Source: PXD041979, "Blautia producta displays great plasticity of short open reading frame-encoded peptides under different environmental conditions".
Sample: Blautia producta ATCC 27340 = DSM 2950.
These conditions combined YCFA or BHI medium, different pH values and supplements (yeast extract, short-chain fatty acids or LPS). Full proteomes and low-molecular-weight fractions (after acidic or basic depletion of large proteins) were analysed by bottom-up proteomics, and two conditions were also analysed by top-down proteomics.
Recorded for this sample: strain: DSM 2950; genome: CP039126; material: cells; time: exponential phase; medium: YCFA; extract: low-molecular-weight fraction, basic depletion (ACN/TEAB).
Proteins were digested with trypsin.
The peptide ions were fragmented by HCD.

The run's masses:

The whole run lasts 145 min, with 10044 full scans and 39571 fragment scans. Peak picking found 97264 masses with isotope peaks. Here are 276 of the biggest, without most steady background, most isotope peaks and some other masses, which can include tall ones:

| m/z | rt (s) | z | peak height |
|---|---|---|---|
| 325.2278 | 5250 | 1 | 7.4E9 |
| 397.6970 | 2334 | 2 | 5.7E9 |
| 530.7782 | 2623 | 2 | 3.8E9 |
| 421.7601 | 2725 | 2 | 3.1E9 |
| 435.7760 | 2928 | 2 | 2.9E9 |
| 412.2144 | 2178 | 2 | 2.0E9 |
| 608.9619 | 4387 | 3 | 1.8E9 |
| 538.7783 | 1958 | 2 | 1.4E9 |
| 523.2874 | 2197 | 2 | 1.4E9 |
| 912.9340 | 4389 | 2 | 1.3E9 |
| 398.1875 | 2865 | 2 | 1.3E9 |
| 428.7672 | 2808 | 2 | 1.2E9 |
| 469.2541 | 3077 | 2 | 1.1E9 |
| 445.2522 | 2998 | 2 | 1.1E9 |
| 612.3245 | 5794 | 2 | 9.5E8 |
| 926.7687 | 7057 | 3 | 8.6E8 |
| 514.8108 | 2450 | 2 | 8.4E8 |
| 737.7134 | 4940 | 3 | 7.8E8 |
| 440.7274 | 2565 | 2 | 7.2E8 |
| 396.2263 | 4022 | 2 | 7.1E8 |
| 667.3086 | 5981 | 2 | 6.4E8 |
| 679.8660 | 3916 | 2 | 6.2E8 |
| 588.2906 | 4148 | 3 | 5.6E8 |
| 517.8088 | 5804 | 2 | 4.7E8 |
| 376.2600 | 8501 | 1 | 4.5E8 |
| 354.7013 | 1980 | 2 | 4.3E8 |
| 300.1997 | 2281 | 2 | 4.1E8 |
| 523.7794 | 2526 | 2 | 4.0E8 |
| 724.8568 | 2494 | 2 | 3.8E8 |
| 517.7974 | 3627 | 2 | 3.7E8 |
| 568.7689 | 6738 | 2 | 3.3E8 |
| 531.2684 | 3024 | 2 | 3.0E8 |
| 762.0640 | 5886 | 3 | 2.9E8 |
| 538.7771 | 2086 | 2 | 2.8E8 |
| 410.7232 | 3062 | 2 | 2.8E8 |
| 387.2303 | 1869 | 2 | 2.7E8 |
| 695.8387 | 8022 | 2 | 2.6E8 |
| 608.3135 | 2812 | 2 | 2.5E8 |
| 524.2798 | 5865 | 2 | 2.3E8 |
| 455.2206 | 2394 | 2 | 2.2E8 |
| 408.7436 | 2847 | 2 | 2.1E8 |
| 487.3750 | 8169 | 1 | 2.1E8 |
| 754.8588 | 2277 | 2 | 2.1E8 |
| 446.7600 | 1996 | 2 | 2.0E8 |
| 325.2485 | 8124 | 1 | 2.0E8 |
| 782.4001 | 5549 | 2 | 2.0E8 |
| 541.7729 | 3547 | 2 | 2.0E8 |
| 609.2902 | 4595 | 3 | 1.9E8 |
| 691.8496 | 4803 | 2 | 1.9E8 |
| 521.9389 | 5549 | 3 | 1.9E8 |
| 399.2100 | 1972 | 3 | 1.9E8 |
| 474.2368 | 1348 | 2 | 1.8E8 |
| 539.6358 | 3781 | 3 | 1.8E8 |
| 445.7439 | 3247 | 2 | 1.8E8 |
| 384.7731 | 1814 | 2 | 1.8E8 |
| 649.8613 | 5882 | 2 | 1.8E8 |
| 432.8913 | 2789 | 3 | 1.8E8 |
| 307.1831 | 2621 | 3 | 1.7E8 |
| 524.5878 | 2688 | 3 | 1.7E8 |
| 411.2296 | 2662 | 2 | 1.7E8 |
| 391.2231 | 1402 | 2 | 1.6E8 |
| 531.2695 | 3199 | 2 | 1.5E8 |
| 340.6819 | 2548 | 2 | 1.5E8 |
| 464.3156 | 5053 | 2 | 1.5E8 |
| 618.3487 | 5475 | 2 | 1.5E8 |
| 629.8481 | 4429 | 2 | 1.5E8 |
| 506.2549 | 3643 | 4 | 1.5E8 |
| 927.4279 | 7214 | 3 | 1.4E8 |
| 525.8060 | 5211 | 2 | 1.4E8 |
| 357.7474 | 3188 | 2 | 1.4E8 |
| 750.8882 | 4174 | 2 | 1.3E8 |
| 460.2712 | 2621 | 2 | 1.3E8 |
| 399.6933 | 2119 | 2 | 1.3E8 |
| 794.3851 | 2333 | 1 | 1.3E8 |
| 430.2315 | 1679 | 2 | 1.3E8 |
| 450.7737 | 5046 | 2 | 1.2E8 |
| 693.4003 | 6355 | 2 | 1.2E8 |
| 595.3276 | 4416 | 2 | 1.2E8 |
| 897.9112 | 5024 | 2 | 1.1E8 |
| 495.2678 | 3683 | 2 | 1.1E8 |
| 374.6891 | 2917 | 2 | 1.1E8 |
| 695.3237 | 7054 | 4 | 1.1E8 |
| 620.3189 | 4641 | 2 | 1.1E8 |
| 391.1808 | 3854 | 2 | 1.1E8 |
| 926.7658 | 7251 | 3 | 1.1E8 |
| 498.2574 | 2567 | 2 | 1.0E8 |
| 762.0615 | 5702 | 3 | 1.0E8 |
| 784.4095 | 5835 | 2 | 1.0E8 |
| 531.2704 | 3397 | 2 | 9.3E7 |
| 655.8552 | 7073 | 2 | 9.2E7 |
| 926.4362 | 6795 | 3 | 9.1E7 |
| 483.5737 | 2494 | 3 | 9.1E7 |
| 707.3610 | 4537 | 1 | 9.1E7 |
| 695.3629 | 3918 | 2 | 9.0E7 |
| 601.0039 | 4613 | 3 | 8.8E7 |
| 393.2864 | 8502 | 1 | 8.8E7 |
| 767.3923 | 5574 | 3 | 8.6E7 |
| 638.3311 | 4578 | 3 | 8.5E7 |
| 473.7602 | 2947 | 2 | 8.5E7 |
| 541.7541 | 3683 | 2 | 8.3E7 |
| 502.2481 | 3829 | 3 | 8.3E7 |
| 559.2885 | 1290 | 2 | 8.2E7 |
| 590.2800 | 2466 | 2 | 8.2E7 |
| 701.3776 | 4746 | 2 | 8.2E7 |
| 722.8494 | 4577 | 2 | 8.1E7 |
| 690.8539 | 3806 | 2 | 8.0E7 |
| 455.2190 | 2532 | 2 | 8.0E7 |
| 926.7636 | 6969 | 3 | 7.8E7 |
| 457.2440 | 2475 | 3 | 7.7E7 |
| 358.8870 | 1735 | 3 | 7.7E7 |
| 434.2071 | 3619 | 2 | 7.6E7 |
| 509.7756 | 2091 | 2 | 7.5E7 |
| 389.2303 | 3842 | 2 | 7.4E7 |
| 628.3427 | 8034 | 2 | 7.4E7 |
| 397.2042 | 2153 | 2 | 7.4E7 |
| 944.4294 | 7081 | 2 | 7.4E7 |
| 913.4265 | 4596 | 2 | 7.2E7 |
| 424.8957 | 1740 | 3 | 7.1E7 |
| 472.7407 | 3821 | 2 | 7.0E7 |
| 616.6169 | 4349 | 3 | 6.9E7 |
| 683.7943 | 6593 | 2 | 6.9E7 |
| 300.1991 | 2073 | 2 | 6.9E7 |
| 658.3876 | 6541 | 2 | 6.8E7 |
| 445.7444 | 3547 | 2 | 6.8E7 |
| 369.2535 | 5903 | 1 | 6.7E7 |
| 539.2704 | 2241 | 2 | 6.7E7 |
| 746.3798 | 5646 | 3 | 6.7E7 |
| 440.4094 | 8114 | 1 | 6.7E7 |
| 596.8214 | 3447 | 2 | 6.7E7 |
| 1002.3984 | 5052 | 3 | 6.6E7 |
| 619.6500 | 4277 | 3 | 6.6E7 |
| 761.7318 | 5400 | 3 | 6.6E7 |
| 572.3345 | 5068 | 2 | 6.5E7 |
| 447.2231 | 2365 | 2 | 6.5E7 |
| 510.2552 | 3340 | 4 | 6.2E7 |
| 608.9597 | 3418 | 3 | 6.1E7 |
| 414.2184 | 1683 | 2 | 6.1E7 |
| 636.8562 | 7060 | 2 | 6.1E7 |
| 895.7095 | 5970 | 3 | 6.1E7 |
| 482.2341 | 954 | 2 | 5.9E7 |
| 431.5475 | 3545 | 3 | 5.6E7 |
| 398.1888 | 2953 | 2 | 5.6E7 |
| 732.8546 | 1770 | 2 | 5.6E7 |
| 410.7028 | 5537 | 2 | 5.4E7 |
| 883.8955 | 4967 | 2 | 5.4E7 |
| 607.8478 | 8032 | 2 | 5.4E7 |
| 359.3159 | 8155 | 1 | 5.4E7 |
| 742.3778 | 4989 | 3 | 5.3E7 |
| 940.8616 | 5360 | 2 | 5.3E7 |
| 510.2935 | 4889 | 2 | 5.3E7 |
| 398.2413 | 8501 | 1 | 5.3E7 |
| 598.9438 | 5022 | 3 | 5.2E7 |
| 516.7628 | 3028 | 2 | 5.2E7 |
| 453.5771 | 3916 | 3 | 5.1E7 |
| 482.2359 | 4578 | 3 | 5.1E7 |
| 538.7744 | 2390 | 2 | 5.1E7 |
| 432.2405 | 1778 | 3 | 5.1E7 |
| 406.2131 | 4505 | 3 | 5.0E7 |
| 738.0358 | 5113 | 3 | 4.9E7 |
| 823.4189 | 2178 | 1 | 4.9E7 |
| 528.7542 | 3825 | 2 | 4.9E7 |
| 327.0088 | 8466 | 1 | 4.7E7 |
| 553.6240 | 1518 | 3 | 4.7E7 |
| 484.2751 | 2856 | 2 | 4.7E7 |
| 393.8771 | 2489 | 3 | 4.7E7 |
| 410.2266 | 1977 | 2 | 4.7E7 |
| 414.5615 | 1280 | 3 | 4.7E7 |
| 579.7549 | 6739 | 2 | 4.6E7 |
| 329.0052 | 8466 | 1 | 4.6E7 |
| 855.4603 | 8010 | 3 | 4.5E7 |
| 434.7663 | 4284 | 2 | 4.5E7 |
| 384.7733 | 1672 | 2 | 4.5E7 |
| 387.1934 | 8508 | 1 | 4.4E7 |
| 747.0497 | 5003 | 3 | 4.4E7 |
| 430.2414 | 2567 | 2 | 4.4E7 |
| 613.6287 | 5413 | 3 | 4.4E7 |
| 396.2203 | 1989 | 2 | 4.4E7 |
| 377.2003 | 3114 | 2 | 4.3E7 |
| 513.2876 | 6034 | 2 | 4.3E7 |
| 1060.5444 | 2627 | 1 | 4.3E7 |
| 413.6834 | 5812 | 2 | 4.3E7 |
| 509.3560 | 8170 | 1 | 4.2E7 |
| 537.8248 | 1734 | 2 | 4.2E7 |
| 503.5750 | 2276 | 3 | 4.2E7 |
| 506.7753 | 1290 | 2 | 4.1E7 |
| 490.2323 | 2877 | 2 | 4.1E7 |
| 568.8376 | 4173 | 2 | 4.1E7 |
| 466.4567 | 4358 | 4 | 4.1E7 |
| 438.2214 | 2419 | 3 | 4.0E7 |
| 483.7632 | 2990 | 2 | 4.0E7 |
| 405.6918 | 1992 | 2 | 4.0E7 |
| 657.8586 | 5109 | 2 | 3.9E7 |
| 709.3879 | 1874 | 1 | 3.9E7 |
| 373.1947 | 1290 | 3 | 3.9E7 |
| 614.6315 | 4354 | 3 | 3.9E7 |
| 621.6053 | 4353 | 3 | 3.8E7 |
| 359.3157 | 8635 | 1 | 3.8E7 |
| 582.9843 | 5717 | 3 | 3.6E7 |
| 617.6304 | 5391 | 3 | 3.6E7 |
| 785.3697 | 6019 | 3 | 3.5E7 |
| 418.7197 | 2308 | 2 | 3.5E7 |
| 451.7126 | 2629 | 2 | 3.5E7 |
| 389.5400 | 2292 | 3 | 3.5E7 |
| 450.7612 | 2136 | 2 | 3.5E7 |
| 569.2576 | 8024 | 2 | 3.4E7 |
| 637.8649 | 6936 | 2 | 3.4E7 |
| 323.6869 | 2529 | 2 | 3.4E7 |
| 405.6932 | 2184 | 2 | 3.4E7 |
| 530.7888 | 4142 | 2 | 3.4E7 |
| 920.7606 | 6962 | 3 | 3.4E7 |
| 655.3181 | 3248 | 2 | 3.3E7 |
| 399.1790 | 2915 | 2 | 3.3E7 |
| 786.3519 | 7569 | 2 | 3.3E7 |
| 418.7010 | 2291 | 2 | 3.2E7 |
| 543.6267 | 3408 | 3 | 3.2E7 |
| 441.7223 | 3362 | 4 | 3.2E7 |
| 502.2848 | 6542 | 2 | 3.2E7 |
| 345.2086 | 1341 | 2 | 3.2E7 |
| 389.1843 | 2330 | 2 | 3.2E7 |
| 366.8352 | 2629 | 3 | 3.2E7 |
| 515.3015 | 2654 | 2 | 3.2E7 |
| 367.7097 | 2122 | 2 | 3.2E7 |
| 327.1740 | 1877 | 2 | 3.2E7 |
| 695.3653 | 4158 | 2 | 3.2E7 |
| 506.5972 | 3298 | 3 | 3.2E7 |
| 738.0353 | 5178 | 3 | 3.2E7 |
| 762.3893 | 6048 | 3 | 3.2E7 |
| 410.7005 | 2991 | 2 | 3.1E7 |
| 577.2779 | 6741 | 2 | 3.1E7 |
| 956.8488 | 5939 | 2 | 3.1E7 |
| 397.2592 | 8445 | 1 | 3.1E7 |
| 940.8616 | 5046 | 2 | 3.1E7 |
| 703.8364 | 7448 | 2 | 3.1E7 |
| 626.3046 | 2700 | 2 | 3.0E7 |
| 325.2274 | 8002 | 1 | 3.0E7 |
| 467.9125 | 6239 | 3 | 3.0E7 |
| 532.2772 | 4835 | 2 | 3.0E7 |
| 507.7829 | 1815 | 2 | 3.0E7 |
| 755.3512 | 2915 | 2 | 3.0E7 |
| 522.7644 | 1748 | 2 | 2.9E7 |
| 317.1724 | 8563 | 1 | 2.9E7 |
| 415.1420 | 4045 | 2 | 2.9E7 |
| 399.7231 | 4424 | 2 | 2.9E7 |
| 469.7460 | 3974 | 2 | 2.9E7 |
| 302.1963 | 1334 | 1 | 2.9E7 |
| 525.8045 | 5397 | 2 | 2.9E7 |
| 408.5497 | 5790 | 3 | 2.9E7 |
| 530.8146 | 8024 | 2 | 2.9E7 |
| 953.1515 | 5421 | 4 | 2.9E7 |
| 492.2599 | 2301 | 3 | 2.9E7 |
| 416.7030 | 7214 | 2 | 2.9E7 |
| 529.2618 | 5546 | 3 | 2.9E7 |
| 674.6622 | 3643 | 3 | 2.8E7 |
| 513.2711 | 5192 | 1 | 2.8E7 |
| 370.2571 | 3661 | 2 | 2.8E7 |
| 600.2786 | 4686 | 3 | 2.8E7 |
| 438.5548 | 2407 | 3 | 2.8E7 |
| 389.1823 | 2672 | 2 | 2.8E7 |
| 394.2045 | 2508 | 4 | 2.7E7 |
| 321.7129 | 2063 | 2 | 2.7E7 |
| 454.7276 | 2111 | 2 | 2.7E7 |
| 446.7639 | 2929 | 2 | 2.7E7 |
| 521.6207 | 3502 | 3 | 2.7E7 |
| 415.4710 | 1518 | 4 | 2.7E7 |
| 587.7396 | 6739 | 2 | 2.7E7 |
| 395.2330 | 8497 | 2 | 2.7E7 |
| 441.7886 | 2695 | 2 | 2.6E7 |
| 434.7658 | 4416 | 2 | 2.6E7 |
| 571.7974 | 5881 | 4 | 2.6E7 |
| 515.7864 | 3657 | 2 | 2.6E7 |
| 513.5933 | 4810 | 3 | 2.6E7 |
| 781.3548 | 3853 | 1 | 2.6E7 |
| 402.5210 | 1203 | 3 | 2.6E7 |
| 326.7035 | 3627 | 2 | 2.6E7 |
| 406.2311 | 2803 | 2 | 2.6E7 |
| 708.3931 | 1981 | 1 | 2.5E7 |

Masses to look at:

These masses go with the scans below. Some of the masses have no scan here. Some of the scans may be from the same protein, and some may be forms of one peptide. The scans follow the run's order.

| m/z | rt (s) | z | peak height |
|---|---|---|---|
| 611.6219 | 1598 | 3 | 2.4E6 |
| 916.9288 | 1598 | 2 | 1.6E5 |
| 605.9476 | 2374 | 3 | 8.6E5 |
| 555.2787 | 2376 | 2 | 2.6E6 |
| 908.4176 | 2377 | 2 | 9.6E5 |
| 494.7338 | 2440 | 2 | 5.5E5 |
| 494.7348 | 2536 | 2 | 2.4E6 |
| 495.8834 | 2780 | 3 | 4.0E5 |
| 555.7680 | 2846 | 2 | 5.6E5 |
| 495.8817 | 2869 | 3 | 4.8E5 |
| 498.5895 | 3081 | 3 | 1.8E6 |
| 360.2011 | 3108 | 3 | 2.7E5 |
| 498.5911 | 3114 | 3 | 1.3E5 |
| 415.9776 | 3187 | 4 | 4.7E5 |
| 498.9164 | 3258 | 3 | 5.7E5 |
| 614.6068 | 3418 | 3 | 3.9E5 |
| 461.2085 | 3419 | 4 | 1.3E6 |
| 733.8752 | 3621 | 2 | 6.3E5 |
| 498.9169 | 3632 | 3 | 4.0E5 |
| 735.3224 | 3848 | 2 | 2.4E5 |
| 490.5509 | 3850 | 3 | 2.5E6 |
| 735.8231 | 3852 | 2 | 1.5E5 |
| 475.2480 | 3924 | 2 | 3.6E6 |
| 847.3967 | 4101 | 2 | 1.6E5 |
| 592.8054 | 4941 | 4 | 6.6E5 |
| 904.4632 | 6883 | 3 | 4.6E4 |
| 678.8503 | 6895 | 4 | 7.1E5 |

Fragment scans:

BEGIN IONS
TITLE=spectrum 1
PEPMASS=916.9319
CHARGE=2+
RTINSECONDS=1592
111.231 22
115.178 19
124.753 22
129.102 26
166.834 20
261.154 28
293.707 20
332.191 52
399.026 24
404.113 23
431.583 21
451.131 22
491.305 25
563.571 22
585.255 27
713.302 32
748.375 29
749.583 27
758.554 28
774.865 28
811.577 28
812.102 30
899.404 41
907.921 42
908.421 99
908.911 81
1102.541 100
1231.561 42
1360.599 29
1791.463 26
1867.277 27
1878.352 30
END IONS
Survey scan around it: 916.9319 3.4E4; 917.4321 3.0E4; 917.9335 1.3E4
First choice: QTDKEEPAADTSEVANK - 90%
Protein: Substrate-binding domain-containing protein (GXM18_24940, A0ABX6JE27)
Ions assigned: 261.154 is y2, 332.191 is y3, 748.375 is y7, 1102.541 is y11, 1231.561 is y12, 1360.599 is y13, 899.404 is b8, 129.102 is y1-H2O, 585.255 is b5-NH3, 713.302 is b6-H2O, 907.921 is precursor-H2O++, 908.421 is precursor-NH3++

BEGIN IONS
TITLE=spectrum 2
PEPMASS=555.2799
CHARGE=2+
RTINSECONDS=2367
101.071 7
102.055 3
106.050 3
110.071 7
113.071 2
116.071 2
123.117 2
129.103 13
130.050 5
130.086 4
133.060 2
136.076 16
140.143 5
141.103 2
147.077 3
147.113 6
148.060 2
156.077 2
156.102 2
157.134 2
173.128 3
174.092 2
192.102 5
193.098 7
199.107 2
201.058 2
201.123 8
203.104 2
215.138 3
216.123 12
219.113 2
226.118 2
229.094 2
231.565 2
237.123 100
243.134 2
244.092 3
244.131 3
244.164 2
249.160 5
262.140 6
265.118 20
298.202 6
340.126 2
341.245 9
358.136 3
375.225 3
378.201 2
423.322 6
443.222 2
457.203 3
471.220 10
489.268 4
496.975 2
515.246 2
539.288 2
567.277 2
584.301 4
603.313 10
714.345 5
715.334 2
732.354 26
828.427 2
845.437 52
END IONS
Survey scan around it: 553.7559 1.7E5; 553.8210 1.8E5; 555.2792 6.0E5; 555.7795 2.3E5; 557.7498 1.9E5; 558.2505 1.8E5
First choice: TYIENNIDK - 99%
Protein: Substrate-binding domain-containing protein (GXM18_24940, A0ABX6JE27)
Ions assigned: 147.113 is y1, 262.140 is y2, 375.225 is y3, 489.268 is y4, 603.313 is y5, 732.354 is y6, 845.437 is y7, 265.118 is b2, 378.201 is b3, 129.103 is y1-H2O, 130.086 is y1-NH3, 244.131 is y2-H2O, 714.345 is y6-H2O, 715.334 is y6-NH3, 237.123 is a2, 215.138 is internal-IE-CO, 229.094 is internal-NN, 243.134 is internal-IE, 244.092 is internal-EN, 340.126 is internal-ENN-H2O, 358.136 is internal-ENN, 457.203 is internal-NNID, 471.220 is internal-IENN, 102.055 is imm(E), 136.076 is imm(Y)

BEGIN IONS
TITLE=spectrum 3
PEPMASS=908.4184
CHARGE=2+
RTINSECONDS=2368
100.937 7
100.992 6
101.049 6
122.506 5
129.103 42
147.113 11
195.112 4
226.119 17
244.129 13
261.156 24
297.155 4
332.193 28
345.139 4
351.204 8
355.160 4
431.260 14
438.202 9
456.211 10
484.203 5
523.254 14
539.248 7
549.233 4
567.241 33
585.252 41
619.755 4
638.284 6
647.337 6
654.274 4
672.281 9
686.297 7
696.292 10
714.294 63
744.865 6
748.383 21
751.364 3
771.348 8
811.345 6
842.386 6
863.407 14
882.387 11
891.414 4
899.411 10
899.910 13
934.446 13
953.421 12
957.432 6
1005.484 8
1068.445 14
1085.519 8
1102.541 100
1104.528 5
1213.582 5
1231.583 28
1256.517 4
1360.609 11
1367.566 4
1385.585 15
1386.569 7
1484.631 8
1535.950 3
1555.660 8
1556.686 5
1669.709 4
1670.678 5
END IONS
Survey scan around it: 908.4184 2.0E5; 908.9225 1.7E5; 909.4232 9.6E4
Against scan 1, this peptide measures about 17.03 Da lighter. Recurring here: that scan's y2, y3, y7, y11, y12 and y13. Shifted by that mass: that scan's b8 to 882.387.
First choice: (pyro)-QTDKEEPAADTSEVANK - 99%
Protein: Substrate-binding domain-containing protein (GXM18_24940, A0ABX6JE27)
Ions assigned: 147.113 is y1, 261.156 is y2, 332.193 is y3, 431.260 is y4, 647.337 is y6, 748.383 is y7, 863.407 is y8, 934.446 is y9, 1005.484 is y10, 1102.541 is y11, 1231.583 is y12, 1360.609 is y13, 744.865 is y14++, 456.211 is b4, 585.252 is b5, 714.294 is b6, 811.345 is b7, 882.387 is b8, 953.421 is b9, 1068.445 is b10, 1256.517 is b12, 1385.585 is b13, 1484.631 is b14, 1555.660 is b15, 1669.709 is b16, 129.103 is y1-H2O, 244.129 is y2-NH3, 1085.519 is y11-NH3, 1213.582 is y12-H2O, 438.202 is b4-H2O, 567.241 is b5-H2O, 696.292 is b6-H2O, 619.755 is b12-H2O++, 1367.566 is b13-H2O, 686.297 is a6, 899.411 is precursor-H2O++, 899.910 is precursor-NH3++, 355.160 is internal-PAAD

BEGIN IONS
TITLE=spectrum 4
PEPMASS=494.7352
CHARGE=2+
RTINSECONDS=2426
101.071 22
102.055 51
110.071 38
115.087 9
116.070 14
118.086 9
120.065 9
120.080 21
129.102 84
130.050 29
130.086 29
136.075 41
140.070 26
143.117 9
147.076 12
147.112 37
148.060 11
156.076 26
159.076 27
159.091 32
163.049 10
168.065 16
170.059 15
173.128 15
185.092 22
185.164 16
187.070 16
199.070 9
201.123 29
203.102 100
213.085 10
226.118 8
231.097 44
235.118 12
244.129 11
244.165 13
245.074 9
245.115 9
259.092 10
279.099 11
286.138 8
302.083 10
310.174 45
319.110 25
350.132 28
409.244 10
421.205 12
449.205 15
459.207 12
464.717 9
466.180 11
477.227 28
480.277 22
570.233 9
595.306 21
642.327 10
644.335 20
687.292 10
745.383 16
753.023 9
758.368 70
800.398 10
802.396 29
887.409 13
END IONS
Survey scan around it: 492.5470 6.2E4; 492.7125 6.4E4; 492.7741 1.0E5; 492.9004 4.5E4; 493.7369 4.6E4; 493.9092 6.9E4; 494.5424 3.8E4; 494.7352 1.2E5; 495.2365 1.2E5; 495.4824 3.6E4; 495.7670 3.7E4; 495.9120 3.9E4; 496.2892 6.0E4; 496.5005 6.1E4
First choice: ETYVDAYK - 90%
Protein: Uncharacterized protein (GXM18_07885, A0ABX6J5S1)
Ions assigned: 147.112 is y1, 310.174 is y2, 595.306 is y5, 758.368 is y6, 231.097 is b2, 129.102 is y1-H2O, 130.086 is y1-NH3, 421.205 is y7-H2O++, 213.085 is b2-H2O, 102.055 is a1, 203.102 is a2, 286.138 is internal-VDA, 350.132 is internal-DAY, 136.075 is imm(Y)

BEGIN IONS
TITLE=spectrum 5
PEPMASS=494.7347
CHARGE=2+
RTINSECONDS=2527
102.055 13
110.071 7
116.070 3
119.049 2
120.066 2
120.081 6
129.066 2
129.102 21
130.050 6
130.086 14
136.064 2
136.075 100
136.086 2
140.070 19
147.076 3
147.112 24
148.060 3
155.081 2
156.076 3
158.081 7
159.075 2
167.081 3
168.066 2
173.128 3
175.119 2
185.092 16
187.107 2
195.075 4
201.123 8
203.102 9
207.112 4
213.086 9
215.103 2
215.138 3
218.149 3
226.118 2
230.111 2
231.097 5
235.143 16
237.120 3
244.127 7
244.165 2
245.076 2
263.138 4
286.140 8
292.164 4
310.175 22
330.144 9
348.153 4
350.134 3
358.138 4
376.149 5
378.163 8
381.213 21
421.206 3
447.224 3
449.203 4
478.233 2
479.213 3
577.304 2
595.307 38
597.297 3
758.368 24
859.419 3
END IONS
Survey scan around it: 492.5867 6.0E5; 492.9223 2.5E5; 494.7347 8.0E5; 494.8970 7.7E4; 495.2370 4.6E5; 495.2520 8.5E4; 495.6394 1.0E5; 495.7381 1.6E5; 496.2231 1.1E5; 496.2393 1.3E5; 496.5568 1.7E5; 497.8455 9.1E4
Same precursor as scan 4, but 2 min later. Recurring here: that scan's b2, y1, y2, y5 and y6.
First choice: ETYVDAYK - 99%
Protein: Uncharacterized protein (GXM18_07885, A0ABX6J5S1)
Ions assigned: 147.112 is y1, 310.175 is y2, 381.213 is y3, 595.307 is y5, 758.368 is y6, 859.419 is y7, 231.097 is b2, 129.102 is y1-H2O, 130.086 is y1-NH3, 292.164 is y2-H2O, 478.233 is y4-H2O, 479.213 is y4-NH3, 421.206 is y7-H2O++, 213.086 is b2-H2O, 376.149 is b3-H2O, 102.055 is a1, 203.102 is a2, 187.107 is internal-VD-CO, 215.103 is internal-VD, 235.143 is internal-YV-CO, 263.138 is internal-YV, 286.140 is internal-VDA, 350.134 is internal-DAY, 378.163 is internal-YVD, 449.203 is internal-YVDA, 136.075 is imm(Y)

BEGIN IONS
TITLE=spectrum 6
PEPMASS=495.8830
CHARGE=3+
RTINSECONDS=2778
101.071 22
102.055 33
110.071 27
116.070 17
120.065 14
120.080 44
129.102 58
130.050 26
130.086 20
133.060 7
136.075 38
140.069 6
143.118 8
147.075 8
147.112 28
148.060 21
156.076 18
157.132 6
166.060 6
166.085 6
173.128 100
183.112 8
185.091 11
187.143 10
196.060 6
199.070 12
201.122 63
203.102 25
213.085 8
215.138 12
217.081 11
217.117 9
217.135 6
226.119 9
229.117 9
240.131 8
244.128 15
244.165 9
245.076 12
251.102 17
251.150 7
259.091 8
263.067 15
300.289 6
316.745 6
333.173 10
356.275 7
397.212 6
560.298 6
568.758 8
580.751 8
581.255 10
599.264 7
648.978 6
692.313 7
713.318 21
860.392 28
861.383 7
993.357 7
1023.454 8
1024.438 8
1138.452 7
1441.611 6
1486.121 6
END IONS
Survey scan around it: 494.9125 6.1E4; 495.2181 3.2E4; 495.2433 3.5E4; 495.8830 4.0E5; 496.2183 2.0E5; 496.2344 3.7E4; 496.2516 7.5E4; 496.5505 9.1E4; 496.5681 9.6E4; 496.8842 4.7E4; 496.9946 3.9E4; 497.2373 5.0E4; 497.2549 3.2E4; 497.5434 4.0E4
First choice: TVM(ox)DYFNEHADK - 99%
Protein: Uncharacterized protein (GXM18_07885, A0ABX6J5S1)
Ions assigned: 147.112 is y1, 333.173 is y3, 599.264 is y5, 713.318 is y6, 860.392 is y7, 1023.454 is y8, 1138.452 is y9, 201.122 is b2, 129.102 is y1-H2O, 130.086 is y1-NH3, 244.128 is y2-H2O, 581.255 is y5-H2O, 183.112 is b2-H2O, 173.128 is a2, 263.067 is internal-M(ox)D, 102.055 is imm(E), 110.071 is imm(H), 120.080 is imm(F), 136.075 is imm(Y)

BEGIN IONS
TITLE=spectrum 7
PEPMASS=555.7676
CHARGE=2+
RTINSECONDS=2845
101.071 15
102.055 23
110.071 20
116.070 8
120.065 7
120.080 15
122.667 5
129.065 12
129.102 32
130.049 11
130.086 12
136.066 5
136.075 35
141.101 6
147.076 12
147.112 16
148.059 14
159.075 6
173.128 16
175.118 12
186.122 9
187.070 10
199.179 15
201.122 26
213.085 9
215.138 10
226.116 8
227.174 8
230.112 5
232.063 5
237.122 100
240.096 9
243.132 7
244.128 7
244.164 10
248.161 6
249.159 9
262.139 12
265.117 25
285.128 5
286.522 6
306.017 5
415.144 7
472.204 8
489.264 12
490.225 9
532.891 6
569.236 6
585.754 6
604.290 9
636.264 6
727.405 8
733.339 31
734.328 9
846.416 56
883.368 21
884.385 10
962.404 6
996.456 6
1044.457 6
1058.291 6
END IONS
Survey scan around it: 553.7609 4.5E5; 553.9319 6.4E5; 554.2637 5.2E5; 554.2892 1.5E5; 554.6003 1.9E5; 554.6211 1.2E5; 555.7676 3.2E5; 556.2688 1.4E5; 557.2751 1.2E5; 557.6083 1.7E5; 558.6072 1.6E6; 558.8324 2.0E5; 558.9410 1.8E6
Relative to scan 2, the neutral mass is about 0.98 Da heavier. Shared peaks include that scan's b2, y1, y2 and y4. Moved by the same mass: that scan's y5 to 604.290, y6 to 733.339, y7 to 846.416.
First choice: TYIEN(deam)NIDK - 95%
Protein: Substrate-binding domain-containing protein (GXM18_24940, A0ABX6JE27)
Ions assigned: 147.112 is y1, 262.139 is y2, 489.264 is y4, 604.290 is y5, 733.339 is y6, 846.416 is y7, 265.117 is b2, 129.102 is y1-H2O, 130.086 is y1-NH3, 244.128 is y2-H2O, 237.122 is a2, 472.204 is internal-IEN(deam)N, 102.055 is imm(E), 136.075 is imm(Y)

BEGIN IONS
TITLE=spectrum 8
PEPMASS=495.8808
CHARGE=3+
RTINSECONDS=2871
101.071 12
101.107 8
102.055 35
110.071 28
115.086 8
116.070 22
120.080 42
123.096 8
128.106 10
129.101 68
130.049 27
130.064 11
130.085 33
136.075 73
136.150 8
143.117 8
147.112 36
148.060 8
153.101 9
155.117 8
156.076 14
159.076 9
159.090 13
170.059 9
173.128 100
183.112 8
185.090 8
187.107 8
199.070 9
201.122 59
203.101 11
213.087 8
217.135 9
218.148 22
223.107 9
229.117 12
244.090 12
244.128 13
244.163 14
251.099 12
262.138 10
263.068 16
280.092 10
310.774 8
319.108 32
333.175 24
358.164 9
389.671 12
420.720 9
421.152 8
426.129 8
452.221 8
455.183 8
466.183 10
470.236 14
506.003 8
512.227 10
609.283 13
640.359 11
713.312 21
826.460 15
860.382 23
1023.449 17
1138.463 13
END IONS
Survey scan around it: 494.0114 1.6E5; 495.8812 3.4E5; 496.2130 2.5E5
The same precursor as scan 6, but 2 min later. Recurring here: that scan's b2, y1, y3, y6, y7, y8 and y9.
First choice: TVM(ox)DYFNEHADK - 99%
Protein: Uncharacterized protein (GXM18_07885, A0ABX6J5S1)
Ions assigned: 147.112 is y1, 262.138 is y2, 333.175 is y3, 470.236 is y4, 713.312 is y6, 860.382 is y7, 1023.449 is y8, 512.227 is y8++, 1138.463 is y9, 201.122 is b2, 129.101 is y1-H2O, 130.085 is y1-NH3, 244.128 is y2-H2O, 452.221 is y4-H2O, 183.112 is b2-H2O, 173.128 is a2, 244.090 is internal-NE, 263.068 is internal-M(ox)D, 426.129 is internal-M(ox)DY, 101.107 is imm(K), 102.055 is imm(E), 110.071 is imm(H), 120.080 is imm(F), 136.075 is imm(Y)

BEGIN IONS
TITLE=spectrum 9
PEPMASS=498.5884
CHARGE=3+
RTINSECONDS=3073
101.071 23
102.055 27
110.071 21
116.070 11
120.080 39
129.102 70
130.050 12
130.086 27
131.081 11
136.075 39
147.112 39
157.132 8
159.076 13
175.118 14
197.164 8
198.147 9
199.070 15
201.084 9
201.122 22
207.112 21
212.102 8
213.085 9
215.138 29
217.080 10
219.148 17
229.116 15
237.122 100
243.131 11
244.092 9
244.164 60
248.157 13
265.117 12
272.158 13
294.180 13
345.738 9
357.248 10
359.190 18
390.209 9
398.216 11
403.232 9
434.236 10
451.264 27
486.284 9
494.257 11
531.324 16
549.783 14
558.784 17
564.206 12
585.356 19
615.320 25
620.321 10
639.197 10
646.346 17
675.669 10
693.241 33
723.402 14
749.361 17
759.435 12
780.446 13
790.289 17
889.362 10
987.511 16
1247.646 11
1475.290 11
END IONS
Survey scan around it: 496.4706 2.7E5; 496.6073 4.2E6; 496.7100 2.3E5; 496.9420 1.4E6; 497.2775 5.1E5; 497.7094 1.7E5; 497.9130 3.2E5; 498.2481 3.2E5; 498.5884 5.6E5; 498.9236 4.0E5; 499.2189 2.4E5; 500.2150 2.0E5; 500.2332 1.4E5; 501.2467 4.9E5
Relative to scan 2, this peptide measures about 384.20 Da heavier. Recurring here: scan 2's b2. Shifted by that mass: that scan's y1 to 531.324 (y4 here), y2 to 646.346 (y5 here), y3 to 759.435 (y6 here), y5 to 987.511 (y8 here).
First choice: TYIENNIDKIDR - 90%
Protein: Substrate-binding domain-containing protein (GXM18_24940, A0ABX6JE27)
Ions assigned: 175.118 is y1, 403.232 is y3, 531.324 is y4, 646.346 is y5, 759.435 is y6, 987.511 is y8, 494.257 is y8++, 558.784 is y9++, 615.320 is y10++, 265.117 is b2, 549.783 is y9-H2O++, 237.122 is a2, 102.055 is imm(E), 136.075 is imm(Y)

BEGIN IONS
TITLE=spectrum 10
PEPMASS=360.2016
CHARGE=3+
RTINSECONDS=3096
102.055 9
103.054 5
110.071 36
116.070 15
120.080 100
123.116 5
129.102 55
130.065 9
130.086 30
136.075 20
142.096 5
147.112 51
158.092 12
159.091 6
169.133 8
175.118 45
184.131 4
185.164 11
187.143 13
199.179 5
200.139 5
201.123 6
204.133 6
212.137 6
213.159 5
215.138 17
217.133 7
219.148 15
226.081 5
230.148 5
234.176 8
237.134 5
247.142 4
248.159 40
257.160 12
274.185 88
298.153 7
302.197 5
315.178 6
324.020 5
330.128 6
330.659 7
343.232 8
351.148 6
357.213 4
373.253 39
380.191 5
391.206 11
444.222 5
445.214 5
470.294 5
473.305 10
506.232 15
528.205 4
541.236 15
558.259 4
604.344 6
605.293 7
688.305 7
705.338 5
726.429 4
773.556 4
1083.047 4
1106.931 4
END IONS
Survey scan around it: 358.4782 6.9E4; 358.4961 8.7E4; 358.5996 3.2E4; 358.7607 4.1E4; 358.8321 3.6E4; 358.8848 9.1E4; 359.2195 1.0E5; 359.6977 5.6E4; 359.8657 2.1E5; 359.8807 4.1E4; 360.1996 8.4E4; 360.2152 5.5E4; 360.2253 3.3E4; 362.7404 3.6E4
First choice: KWENFVVR at M+1 - 99%
Protein: Uncharacterized protein (GXM18_07885, A0ABX6J5S1)
Ions assigned: 175.118 is y1, 274.185 is y2, 373.253 is y3, 315.178 is b2, 158.092 is b2++, 444.222 is b3, 558.259 is b4, 705.338 is b5, 257.160 is y2-NH3, 298.153 is b2-NH3, 541.236 is b4-NH3, 688.305 is b5-NH3, 102.055 is imm(E), 120.080 is imm(F), 159.091 is imm(W)

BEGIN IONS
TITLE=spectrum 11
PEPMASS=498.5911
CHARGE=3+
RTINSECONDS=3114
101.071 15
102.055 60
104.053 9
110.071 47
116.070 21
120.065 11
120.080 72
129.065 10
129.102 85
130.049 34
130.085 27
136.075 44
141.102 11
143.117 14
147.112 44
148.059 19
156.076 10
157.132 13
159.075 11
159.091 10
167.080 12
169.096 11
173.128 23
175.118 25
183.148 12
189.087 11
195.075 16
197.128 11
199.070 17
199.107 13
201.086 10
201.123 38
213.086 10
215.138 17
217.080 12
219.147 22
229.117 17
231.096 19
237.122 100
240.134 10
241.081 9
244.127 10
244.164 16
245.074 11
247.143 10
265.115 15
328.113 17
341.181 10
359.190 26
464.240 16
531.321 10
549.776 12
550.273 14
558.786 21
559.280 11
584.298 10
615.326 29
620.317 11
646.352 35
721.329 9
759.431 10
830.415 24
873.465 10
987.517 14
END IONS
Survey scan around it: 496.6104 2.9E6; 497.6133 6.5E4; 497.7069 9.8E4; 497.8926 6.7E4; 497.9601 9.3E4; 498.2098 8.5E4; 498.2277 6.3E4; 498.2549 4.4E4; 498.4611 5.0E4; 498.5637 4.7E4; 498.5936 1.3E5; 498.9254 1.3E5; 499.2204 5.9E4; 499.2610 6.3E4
Same precursor as scan 9. Recurring here: scan 9's b2, y1, y4, y5, y6, y8, y9++ and y10++.
First choice: TYIENNIDKIDR - 99%
Protein: Substrate-binding domain-containing protein (GXM18_24940, A0ABX6JE27)
Ions assigned: 175.118 is y1, 531.321 is y4, 646.352 is y5, 759.431 is y6, 873.465 is y7, 987.517 is y8, 558.786 is y9++, 615.326 is y10++, 265.115 is b2, 549.776 is y9-H2O++, 550.273 is y9-NH3++, 237.122 is a2, 102.055 is imm(E), 136.075 is imm(Y)

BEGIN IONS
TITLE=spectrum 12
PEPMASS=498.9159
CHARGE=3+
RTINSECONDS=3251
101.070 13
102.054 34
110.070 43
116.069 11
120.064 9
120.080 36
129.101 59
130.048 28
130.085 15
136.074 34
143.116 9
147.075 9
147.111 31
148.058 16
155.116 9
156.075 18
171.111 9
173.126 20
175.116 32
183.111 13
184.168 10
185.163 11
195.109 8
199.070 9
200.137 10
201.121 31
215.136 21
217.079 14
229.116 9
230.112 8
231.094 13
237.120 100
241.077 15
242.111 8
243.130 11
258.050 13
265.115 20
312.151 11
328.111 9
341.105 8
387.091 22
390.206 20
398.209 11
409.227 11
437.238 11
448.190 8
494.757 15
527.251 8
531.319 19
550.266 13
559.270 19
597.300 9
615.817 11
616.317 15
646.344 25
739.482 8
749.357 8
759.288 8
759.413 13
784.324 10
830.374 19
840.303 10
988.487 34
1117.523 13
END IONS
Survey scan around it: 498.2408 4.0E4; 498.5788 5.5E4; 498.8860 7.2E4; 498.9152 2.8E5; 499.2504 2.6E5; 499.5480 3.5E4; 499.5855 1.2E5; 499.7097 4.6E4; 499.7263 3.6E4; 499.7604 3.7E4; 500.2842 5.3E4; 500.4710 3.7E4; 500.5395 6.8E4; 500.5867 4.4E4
Against scan 11, the neutral mass is about 0.97 Da heavier. The peaks in common include scan 11's b2, y1, y4 and y5. Moved by the same mass, divided by the ion's charge: scan 11's y8 to 988.487, y9++ to 559.270, y10++ to 615.817.
First choice: TYIEN(deam)NIDKIDR - 85% / TYIENN(deam)IDKIDR - 5%
The site of the modification is ambiguous.
Protein: Substrate-binding domain-containing protein (GXM18_24940, A0ABX6JE27)
Ions assigned, taking the likeliest candidate: 175.116 is y1, 531.319 is y4, 646.344 is y5, 437.238 is y7++, 988.487 is y8, 494.757 is y8++, 1117.523 is y9, 559.270 is y9++, 615.817 is y10++, 265.115 is b2, 550.266 is y9-H2O++, 237.120 is a2, 102.054 is imm(E), 136.074 is imm(Y), 616.317 is y10++ M+1

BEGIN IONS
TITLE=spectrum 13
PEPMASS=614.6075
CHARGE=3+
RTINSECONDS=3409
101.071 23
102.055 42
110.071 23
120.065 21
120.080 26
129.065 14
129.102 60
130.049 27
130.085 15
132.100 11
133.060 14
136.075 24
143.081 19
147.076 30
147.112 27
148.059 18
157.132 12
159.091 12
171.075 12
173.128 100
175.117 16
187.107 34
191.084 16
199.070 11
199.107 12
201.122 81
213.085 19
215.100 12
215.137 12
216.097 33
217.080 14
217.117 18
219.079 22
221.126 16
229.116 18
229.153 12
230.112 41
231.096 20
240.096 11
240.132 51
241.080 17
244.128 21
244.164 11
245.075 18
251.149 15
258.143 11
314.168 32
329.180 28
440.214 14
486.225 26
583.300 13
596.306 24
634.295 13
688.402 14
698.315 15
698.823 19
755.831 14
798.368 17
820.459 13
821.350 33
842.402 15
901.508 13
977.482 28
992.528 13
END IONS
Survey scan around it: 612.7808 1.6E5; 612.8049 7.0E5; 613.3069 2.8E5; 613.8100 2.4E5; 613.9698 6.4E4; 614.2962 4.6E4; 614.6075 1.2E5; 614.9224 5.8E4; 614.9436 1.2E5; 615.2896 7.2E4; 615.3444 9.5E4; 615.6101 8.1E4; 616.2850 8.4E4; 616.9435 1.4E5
First choice: TVMDYFNEHADKTDR - 90%
Protein: Uncharacterized protein (GXM18_07885, A0ABX6J5S1)
Ions assigned: 175.117 is y1, 842.402 is y7, 486.225 is y8++, 698.315 is y11++, 755.831 is y12++, 821.350 is y13++, 201.122 is b2, 173.128 is a2, 102.055 is imm(E), 110.071 is imm(H), 120.080 is imm(F), 136.075 is imm(Y), 698.823 is y11++ M+1

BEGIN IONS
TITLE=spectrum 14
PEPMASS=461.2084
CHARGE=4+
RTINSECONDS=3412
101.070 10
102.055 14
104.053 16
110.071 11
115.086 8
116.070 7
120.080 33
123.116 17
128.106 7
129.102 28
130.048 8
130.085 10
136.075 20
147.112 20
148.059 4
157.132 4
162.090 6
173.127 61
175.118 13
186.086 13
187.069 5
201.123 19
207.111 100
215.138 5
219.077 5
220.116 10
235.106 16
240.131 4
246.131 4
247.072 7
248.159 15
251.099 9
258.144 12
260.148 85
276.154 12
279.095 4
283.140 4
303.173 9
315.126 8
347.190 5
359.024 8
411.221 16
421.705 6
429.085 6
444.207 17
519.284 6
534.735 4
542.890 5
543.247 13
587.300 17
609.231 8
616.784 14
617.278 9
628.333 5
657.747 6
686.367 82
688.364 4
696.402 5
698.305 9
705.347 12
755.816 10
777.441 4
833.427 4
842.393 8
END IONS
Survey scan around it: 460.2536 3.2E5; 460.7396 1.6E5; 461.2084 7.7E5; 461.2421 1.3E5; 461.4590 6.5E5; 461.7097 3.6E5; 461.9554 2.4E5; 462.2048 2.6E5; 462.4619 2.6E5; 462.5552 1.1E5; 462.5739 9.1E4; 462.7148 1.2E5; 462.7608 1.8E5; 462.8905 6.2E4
Same neutral mass as scan 13, in a different charge state and at about the same time. The peaks in common include scan 13's b2, y1, y7, y11++ and y12++.
First choice: TVMDYFNEHADKTDR - 99%
Protein: Uncharacterized protein (GXM18_07885, A0ABX6J5S1)
Ions assigned: 175.118 is y1, 519.284 is y4, 260.148 is y4++, 705.347 is y6, 842.393 is y7, 421.705 is y7++, 543.247 is y9++, 616.784 is y10++, 698.305 is y11++, 755.816 is y12++, 201.123 is b2, 617.278 is y5-NH3, 534.735 is y9-NH3++, 173.127 is a2, 102.055 is imm(E), 104.053 is imm(M), 110.071 is imm(H), 120.080 is imm(F), 136.075 is imm(Y)

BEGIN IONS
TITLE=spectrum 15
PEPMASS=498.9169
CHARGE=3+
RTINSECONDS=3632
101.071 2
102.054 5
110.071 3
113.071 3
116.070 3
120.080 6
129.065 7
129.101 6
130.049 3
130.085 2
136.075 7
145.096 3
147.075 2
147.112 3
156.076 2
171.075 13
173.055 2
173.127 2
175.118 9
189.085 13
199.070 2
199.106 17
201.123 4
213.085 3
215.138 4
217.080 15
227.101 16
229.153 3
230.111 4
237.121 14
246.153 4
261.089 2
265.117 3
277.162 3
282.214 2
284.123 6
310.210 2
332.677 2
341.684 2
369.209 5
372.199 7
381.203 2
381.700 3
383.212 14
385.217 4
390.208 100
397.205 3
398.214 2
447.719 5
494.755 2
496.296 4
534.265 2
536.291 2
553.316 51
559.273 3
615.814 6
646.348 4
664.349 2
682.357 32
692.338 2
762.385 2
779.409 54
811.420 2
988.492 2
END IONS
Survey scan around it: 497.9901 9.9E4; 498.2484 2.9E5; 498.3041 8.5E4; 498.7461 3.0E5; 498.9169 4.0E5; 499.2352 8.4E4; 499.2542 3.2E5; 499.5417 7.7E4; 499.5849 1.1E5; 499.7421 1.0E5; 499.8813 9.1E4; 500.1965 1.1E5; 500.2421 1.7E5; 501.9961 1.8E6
First choice: TYIEN(deam)NIDKIDR - 30% / TYIENN(deam)IDKIDR - 25% / other - 45%
The site of the modification is ambiguous.
Protein: Substrate-binding domain-containing protein (GXM18_24940, A0ABX6JE27), if the peptide is right
Ions assigned, taking the likeliest candidate: 175.118 is y1, 646.348 is y5, 988.492 is y8, 494.755 is y8++, 559.273 is y9++, 615.814 is y10++, 265.117 is b2, 385.217 is y3-H2O, 237.121 is a2, 102.054 is imm(E), 136.075 is imm(Y)

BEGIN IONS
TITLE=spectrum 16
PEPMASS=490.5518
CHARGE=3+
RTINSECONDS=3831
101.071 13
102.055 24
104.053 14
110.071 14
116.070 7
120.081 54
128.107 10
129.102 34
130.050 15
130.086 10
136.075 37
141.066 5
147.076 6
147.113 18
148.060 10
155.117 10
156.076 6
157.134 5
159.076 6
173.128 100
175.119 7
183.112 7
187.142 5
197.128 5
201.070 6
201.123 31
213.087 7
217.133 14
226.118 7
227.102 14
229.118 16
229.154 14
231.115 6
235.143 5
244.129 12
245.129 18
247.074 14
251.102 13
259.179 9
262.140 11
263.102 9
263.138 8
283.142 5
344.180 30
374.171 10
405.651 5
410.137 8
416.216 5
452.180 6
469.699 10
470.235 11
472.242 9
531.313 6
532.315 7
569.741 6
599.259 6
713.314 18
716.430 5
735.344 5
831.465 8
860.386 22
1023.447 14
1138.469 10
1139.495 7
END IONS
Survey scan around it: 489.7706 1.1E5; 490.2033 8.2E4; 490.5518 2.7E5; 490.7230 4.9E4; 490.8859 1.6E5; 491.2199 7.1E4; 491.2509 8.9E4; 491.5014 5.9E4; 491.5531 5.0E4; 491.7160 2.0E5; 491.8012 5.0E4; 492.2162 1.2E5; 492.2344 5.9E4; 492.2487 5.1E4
Against scan 8, the neutral mass is about 15.99 Da lighter. The peaks in common include scan 8's b2, y1, y2, y4, y6, y7, y8 and y9.
First choice: TVMDYFNEHADK - 99%
Protein: Uncharacterized protein (GXM18_07885, A0ABX6J5S1)
Ions assigned: 147.113 is y1, 262.140 is y2, 470.235 is y4, 713.314 is y6, 860.386 is y7, 1023.447 is y8, 1138.469 is y9, 569.741 is y9++, 201.123 is b2, 129.102 is y1-H2O, 130.086 is y1-NH3, 244.129 is y2-H2O, 183.112 is b2-H2O, 173.128 is a2, 231.115 is internal-VM, 247.074 is internal-MD, 410.137 is internal-MDY, 102.055 is imm(E), 104.053 is imm(M), 110.071 is imm(H), 120.081 is imm(F), 136.075 is imm(Y)

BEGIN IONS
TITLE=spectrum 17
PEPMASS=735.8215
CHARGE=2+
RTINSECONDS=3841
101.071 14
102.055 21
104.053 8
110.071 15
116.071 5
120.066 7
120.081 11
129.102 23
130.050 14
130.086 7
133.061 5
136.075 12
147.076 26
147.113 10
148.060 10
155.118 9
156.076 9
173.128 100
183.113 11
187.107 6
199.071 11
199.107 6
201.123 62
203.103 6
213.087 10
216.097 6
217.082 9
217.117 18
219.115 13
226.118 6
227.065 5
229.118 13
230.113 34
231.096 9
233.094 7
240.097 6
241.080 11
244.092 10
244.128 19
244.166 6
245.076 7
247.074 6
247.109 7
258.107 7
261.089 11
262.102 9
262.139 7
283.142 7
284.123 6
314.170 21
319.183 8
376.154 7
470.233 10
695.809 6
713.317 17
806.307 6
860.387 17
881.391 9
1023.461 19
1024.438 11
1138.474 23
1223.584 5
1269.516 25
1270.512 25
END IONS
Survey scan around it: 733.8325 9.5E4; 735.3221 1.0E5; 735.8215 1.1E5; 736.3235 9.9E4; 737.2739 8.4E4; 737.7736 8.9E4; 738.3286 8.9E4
First choice: TVMDYFNEHADK at M+1 - 99%
Protein: Uncharacterized protein (GXM18_07885, A0ABX6J5S1)
Ions assigned: 147.113 is y1, 262.139 is y2, 470.233 is y4, 713.317 is y6, 860.387 is y7, 1023.461 is y8, 1138.474 is y9, 1269.516 is y10, 201.123 is b2, 129.102 is y1-H2O, 130.086 is y1-NH3, 244.128 is y2-H2O, 183.113 is b2-H2O, 173.128 is a2, 216.097 is internal-NE-CO, 244.092 is internal-NE, 247.074 is internal-MD, 102.055 is imm(E), 104.053 is imm(M), 110.071 is imm(H), 120.081 is imm(F), 136.075 is imm(Y), 1270.512 is y10 M+1

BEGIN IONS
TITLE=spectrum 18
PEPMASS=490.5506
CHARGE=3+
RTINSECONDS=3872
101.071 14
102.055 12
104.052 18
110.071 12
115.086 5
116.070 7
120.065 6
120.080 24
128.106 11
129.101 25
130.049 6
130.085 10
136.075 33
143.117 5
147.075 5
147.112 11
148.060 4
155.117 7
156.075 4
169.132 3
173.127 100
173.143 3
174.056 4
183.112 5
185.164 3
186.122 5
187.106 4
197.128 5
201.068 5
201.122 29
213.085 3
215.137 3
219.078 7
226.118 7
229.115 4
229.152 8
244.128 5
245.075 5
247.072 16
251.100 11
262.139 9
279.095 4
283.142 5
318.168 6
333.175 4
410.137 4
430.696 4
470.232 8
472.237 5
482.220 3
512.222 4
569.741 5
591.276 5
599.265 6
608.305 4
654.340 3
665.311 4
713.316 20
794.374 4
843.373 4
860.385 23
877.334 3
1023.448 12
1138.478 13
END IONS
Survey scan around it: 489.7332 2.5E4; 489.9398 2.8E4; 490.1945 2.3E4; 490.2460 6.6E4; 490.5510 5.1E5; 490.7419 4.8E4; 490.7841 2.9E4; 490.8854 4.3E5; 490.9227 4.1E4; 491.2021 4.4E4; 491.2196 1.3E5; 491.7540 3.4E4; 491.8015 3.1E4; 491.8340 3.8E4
Same precursor as scan 16. Recurring here: scan 16's y1, y2, y4, y6, y7, y8, y9 and y9++.
First choice: TVMDYFNEHADK - 99%
Protein: Uncharacterized protein (GXM18_07885, A0ABX6J5S1)
Ions assigned: 147.112 is y1, 262.139 is y2, 333.175 is y3, 470.232 is y4, 713.316 is y6, 860.385 is y7, 430.696 is y7++, 1023.448 is y8, 512.222 is y8++, 1138.478 is y9, 569.741 is y9++, 201.122 is b2, 129.101 is y1-H2O, 130.085 is y1-NH3, 244.128 is y2-H2O, 183.112 is b2-H2O, 173.127 is a2, 219.078 is internal-MD-CO, 247.072 is internal-MD, 251.100 is internal-DY-CO, 279.095 is internal-DY, 410.137 is internal-MDY, 102.055 is imm(E), 104.052 is imm(M), 110.071 is imm(H), 120.080 is imm(F), 136.075 is imm(Y)

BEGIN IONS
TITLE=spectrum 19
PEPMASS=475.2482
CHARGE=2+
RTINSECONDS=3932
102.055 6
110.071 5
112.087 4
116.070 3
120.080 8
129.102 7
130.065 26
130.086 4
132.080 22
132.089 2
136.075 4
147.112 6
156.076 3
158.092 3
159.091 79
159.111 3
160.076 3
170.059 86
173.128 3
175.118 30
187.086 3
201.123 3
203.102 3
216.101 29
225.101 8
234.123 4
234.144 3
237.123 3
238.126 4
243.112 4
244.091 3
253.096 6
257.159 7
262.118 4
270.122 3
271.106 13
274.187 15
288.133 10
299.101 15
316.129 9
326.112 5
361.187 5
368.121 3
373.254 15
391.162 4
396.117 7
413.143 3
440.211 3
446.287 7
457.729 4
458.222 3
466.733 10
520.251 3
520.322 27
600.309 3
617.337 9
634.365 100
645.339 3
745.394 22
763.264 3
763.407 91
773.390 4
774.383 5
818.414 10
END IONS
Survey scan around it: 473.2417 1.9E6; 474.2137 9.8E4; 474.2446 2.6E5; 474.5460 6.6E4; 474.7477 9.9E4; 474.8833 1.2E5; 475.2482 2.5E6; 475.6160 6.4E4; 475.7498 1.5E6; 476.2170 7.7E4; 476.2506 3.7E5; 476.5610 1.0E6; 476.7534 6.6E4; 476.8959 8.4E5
First choice: WENFVVR - 99%
Protein: Uncharacterized protein (GXM18_07885, A0ABX6J5S1)
Ions assigned: 175.118 is y1, 274.187 is y2, 373.254 is y3, 520.322 is y4, 634.365 is y5, 763.407 is y6, 316.129 is b2, 158.092 is y1-NH3, 257.159 is y2-NH3, 617.337 is y5-NH3, 745.394 is y6-H2O, 413.143 is b3-NH3, 288.133 is a2, 466.733 is precursor-NH3++, 234.123 is internal-NF-CO, 244.091 is internal-EN, 262.118 is internal-NF, 361.187 is internal-NFV, 391.162 is internal-ENF, 102.055 is imm(E), 112.087 is imm(R-NH3), 120.080 is imm(F), 159.091 is imm(W)

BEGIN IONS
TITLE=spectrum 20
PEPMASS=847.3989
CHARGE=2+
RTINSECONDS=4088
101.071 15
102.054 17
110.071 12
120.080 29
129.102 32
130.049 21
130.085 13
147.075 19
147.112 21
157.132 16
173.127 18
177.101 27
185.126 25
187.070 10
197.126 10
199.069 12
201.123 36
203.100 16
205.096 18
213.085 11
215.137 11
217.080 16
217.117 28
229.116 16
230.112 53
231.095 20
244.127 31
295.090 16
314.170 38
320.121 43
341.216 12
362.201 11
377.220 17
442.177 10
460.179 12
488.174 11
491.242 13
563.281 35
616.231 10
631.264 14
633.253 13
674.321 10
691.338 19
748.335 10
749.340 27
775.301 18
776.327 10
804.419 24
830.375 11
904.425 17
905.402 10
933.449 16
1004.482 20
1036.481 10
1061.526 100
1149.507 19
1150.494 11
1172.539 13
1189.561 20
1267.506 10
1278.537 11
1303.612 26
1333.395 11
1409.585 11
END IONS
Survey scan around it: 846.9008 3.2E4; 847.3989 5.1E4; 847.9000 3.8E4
First choice: GFDANQGAELQGEMVK - 99%
Protein: Substrate-binding domain-containing protein (GXM18_24940, A0ABX6JE27)
Ions assigned: 147.112 is y1, 377.220 is y3, 563.281 is y5, 691.338 is y6, 804.419 is y7, 933.449 is y8, 1004.482 is y9, 1061.526 is y10, 1189.561 is y11, 1303.612 is y12, 205.096 is b2, 320.121 is b3, 633.253 is b6, 129.102 is y1-H2O, 130.085 is y1-NH3, 674.321 is y6-NH3, 1172.539 is y11-NH3, 488.174 is b5-NH3, 616.231 is b6-NH3, 177.101 is a2, 314.170 is internal-AEL, 101.071 is imm(Q), 102.054 is imm(E), 120.080 is imm(F)

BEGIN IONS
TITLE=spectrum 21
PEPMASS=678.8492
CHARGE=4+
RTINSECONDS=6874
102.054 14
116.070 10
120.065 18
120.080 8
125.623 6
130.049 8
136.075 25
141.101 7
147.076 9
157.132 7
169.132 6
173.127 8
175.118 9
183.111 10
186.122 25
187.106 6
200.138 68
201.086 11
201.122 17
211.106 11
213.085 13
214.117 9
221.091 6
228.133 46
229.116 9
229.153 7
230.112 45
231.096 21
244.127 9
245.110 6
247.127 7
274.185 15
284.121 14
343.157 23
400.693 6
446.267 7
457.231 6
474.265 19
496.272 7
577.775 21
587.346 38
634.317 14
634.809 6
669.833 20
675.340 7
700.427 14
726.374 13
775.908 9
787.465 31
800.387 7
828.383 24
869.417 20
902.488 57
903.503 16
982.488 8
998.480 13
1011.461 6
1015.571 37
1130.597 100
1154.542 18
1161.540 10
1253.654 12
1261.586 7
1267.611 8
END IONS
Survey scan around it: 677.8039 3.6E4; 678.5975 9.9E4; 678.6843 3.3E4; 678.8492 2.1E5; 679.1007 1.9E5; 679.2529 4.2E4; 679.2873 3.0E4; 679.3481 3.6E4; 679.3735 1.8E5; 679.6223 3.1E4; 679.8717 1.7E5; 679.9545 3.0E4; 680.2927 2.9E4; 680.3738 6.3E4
First choice: IDRN(deam)GDGVIGYVLAIGDIGHNDSIAR at M+1 - 90%
Protein: Substrate-binding domain-containing protein (GXM18_24940, A0ABX6JE27)
Ions assigned: 175.118 is y1, 446.267 is y4, 675.340 is y6, 869.417 is y8, 982.488 is y9, 1154.542 is y11, 577.775 is y11++, 1267.611 is y12, 634.317 is y12++, 669.833 is y13++, 726.374 is y14++, 775.908 is y15++, 229.116 is b2, 828.383 is b8, 998.480 is b10, 1161.540 is b11, 211.106 is b2-H2O, 201.122 is a2, 343.157 is internal-GDIG, 136.075 is imm(Y)

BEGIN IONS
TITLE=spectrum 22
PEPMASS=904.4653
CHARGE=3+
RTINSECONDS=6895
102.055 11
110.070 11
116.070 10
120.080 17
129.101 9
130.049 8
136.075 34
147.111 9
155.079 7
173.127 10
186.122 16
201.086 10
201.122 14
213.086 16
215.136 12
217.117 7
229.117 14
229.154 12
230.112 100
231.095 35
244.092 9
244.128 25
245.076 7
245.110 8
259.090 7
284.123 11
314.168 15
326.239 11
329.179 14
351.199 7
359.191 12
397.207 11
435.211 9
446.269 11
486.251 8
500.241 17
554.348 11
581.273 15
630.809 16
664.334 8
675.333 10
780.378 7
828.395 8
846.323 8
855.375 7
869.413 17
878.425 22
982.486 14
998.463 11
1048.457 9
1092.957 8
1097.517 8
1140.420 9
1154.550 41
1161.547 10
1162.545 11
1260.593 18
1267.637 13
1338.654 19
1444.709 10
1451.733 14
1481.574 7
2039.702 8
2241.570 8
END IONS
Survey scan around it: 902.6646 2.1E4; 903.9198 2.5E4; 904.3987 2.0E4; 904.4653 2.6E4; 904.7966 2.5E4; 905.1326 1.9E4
First choice: IDRN(deam)GDGVIGYVLAIGDIGHNDSIAR - 85% / other - 15%
Protein: Substrate-binding domain-containing protein (GXM18_24940, A0ABX6JE27)
Ions assigned: 446.269 is y4, 675.333 is y6, 869.413 is y8, 435.211 is y8++, 982.486 is y9, 1097.517 is y10, 1154.550 is y11, 1267.637 is y12, 1338.654 is y13, 1451.733 is y14, 229.117 is b2, 500.241 is b4, 828.395 is b8, 998.463 is b10, 1161.547 is b11, 581.273 is b11++, 1260.593 is b12, 630.809 is b12++, 1444.709 is b14, 201.122 is a2, 110.070 is imm(H), 136.075 is imm(Y), 1162.545 is b11 M+1

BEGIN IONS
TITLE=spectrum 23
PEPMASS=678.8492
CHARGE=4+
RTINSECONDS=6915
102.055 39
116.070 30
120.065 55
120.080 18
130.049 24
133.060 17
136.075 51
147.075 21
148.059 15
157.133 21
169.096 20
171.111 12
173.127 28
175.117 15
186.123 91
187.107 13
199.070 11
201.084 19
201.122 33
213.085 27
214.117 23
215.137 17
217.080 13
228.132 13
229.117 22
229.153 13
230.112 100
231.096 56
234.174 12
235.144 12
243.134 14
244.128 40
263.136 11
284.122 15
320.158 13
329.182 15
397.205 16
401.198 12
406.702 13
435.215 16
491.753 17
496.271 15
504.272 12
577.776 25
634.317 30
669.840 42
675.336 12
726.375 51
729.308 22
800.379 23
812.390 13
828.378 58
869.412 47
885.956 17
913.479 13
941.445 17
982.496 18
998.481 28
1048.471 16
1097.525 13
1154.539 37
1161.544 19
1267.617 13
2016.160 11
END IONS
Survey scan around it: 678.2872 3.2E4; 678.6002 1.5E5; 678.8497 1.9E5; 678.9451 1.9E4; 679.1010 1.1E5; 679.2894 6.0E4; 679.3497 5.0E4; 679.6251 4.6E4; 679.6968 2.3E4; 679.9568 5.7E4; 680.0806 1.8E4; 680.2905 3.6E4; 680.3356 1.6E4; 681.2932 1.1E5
First choice: IDRN(deam)GDGVIGYVLAIGDIGHNDSIAR at M+1 - 90%
Protein: Substrate-binding domain-containing protein (GXM18_24940, A0ABX6JE27)
Ions assigned: 175.117 is y1, 675.336 is y6, 812.390 is y7, 406.702 is y7++, 869.412 is y8, 435.215 is y8++, 982.496 is y9, 491.753 is y9++, 1097.525 is y10, 1154.539 is y11, 577.776 is y11++, 1267.617 is y12, 634.317 is y12++, 669.840 is y13++, 726.375 is y14++, 885.956 is y17++, 229.117 is b2, 729.308 is b7, 828.378 is b8, 998.481 is b10, 1161.544 is b11, 201.122 is a2, 800.379 is a8, 320.158 is internal-GYV, 136.075 is imm(Y)

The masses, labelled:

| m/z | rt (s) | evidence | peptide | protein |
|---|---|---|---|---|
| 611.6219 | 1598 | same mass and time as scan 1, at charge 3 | QTDKEEPAADTSEVANK | Substrate-binding domain-containing protein (A0ABX6JE27) |
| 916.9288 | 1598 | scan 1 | QTDKEEPAADTSEVANK | Substrate-binding domain-containing protein (A0ABX6JE27) |
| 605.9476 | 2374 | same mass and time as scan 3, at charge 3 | (pyro)-QTDKEEPAADTSEVANK | Substrate-binding domain-containing protein (A0ABX6JE27) |
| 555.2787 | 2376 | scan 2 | TYIENNIDK | Substrate-binding domain-containing protein (A0ABX6JE27) |
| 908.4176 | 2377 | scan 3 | (pyro)-QTDKEEPAADTSEVANK | Substrate-binding domain-containing protein (A0ABX6JE27) |
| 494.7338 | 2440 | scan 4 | ETYVDAYK | Uncharacterized protein (A0ABX6J5S1) |
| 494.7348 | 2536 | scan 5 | ETYVDAYK | Uncharacterized protein (A0ABX6J5S1) |
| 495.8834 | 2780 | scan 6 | TVM(ox)DYFNEHADK | Uncharacterized protein (A0ABX6J5S1) |
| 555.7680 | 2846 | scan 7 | TYIEN(deam)NIDK | Substrate-binding domain-containing protein (A0ABX6JE27) |
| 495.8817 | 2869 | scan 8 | TVM(ox)DYFNEHADK | Uncharacterized protein (A0ABX6J5S1) |
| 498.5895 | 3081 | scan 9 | TYIENNIDKIDR | Substrate-binding domain-containing protein (A0ABX6JE27) |
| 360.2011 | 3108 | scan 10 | KWENFVVR at M+1 | Uncharacterized protein (A0ABX6J5S1) |
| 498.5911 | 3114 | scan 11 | TYIENNIDKIDR | Substrate-binding domain-containing protein (A0ABX6JE27) |
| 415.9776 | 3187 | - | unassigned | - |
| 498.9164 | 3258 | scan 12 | TYIEN(deam)NIDKIDR (site uncertain) | Substrate-binding domain-containing protein (A0ABX6JE27) |
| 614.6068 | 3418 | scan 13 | TVMDYFNEHADKTDR | Uncharacterized protein (A0ABX6J5S1) |
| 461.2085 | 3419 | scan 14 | TVMDYFNEHADKTDR | Uncharacterized protein (A0ABX6J5S1) |
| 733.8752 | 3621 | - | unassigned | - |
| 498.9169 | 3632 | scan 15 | TYIEN(deam)NIDKIDR (only a guess) | Substrate-binding domain-containing protein (A0ABX6JE27), if the peptide is right |
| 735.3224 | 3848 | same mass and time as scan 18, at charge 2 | TVMDYFNEHADK | Uncharacterized protein (A0ABX6J5S1) |
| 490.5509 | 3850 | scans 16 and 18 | TVMDYFNEHADK | Uncharacterized protein (A0ABX6J5S1) |
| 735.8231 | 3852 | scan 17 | TVMDYFNEHADK at M+1 | Uncharacterized protein (A0ABX6J5S1) |
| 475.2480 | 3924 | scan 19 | WENFVVR | Uncharacterized protein (A0ABX6J5S1) |
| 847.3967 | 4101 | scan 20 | GFDANQGAELQGEMVK | Substrate-binding domain-containing protein (A0ABX6JE27) |
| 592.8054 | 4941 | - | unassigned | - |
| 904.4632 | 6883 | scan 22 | IDRN(deam)GDGVIGYVLAIGDIGHNDSIAR | Substrate-binding domain-containing protein (A0ABX6JE27) |
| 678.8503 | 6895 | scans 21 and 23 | IDRN(deam)GDGVIGYVLAIGDIGHNDSIAR at M+1 | Substrate-binding domain-containing protein (A0ABX6JE27) |

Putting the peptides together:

- Scans 1, 2, 3, 7, 9, 11, 12, 20, 21, 22 and 23: 5 peptides of Substrate-binding domain-containing protein (GXM18_24940, A0ABX6JE27). These scans cover residues 36-52 and 86-136 of its 434 residues. Scan 15 may belong here too.
- Scans 4, 5, 6, 8, 10, 13, 14, 16, 17, 18 and 19: 5 peptides of Uncharacterized protein (GXM18_07885, A0ABX6J5S1). These scans cover residues 13-27 and 71-86 of its 86 residues.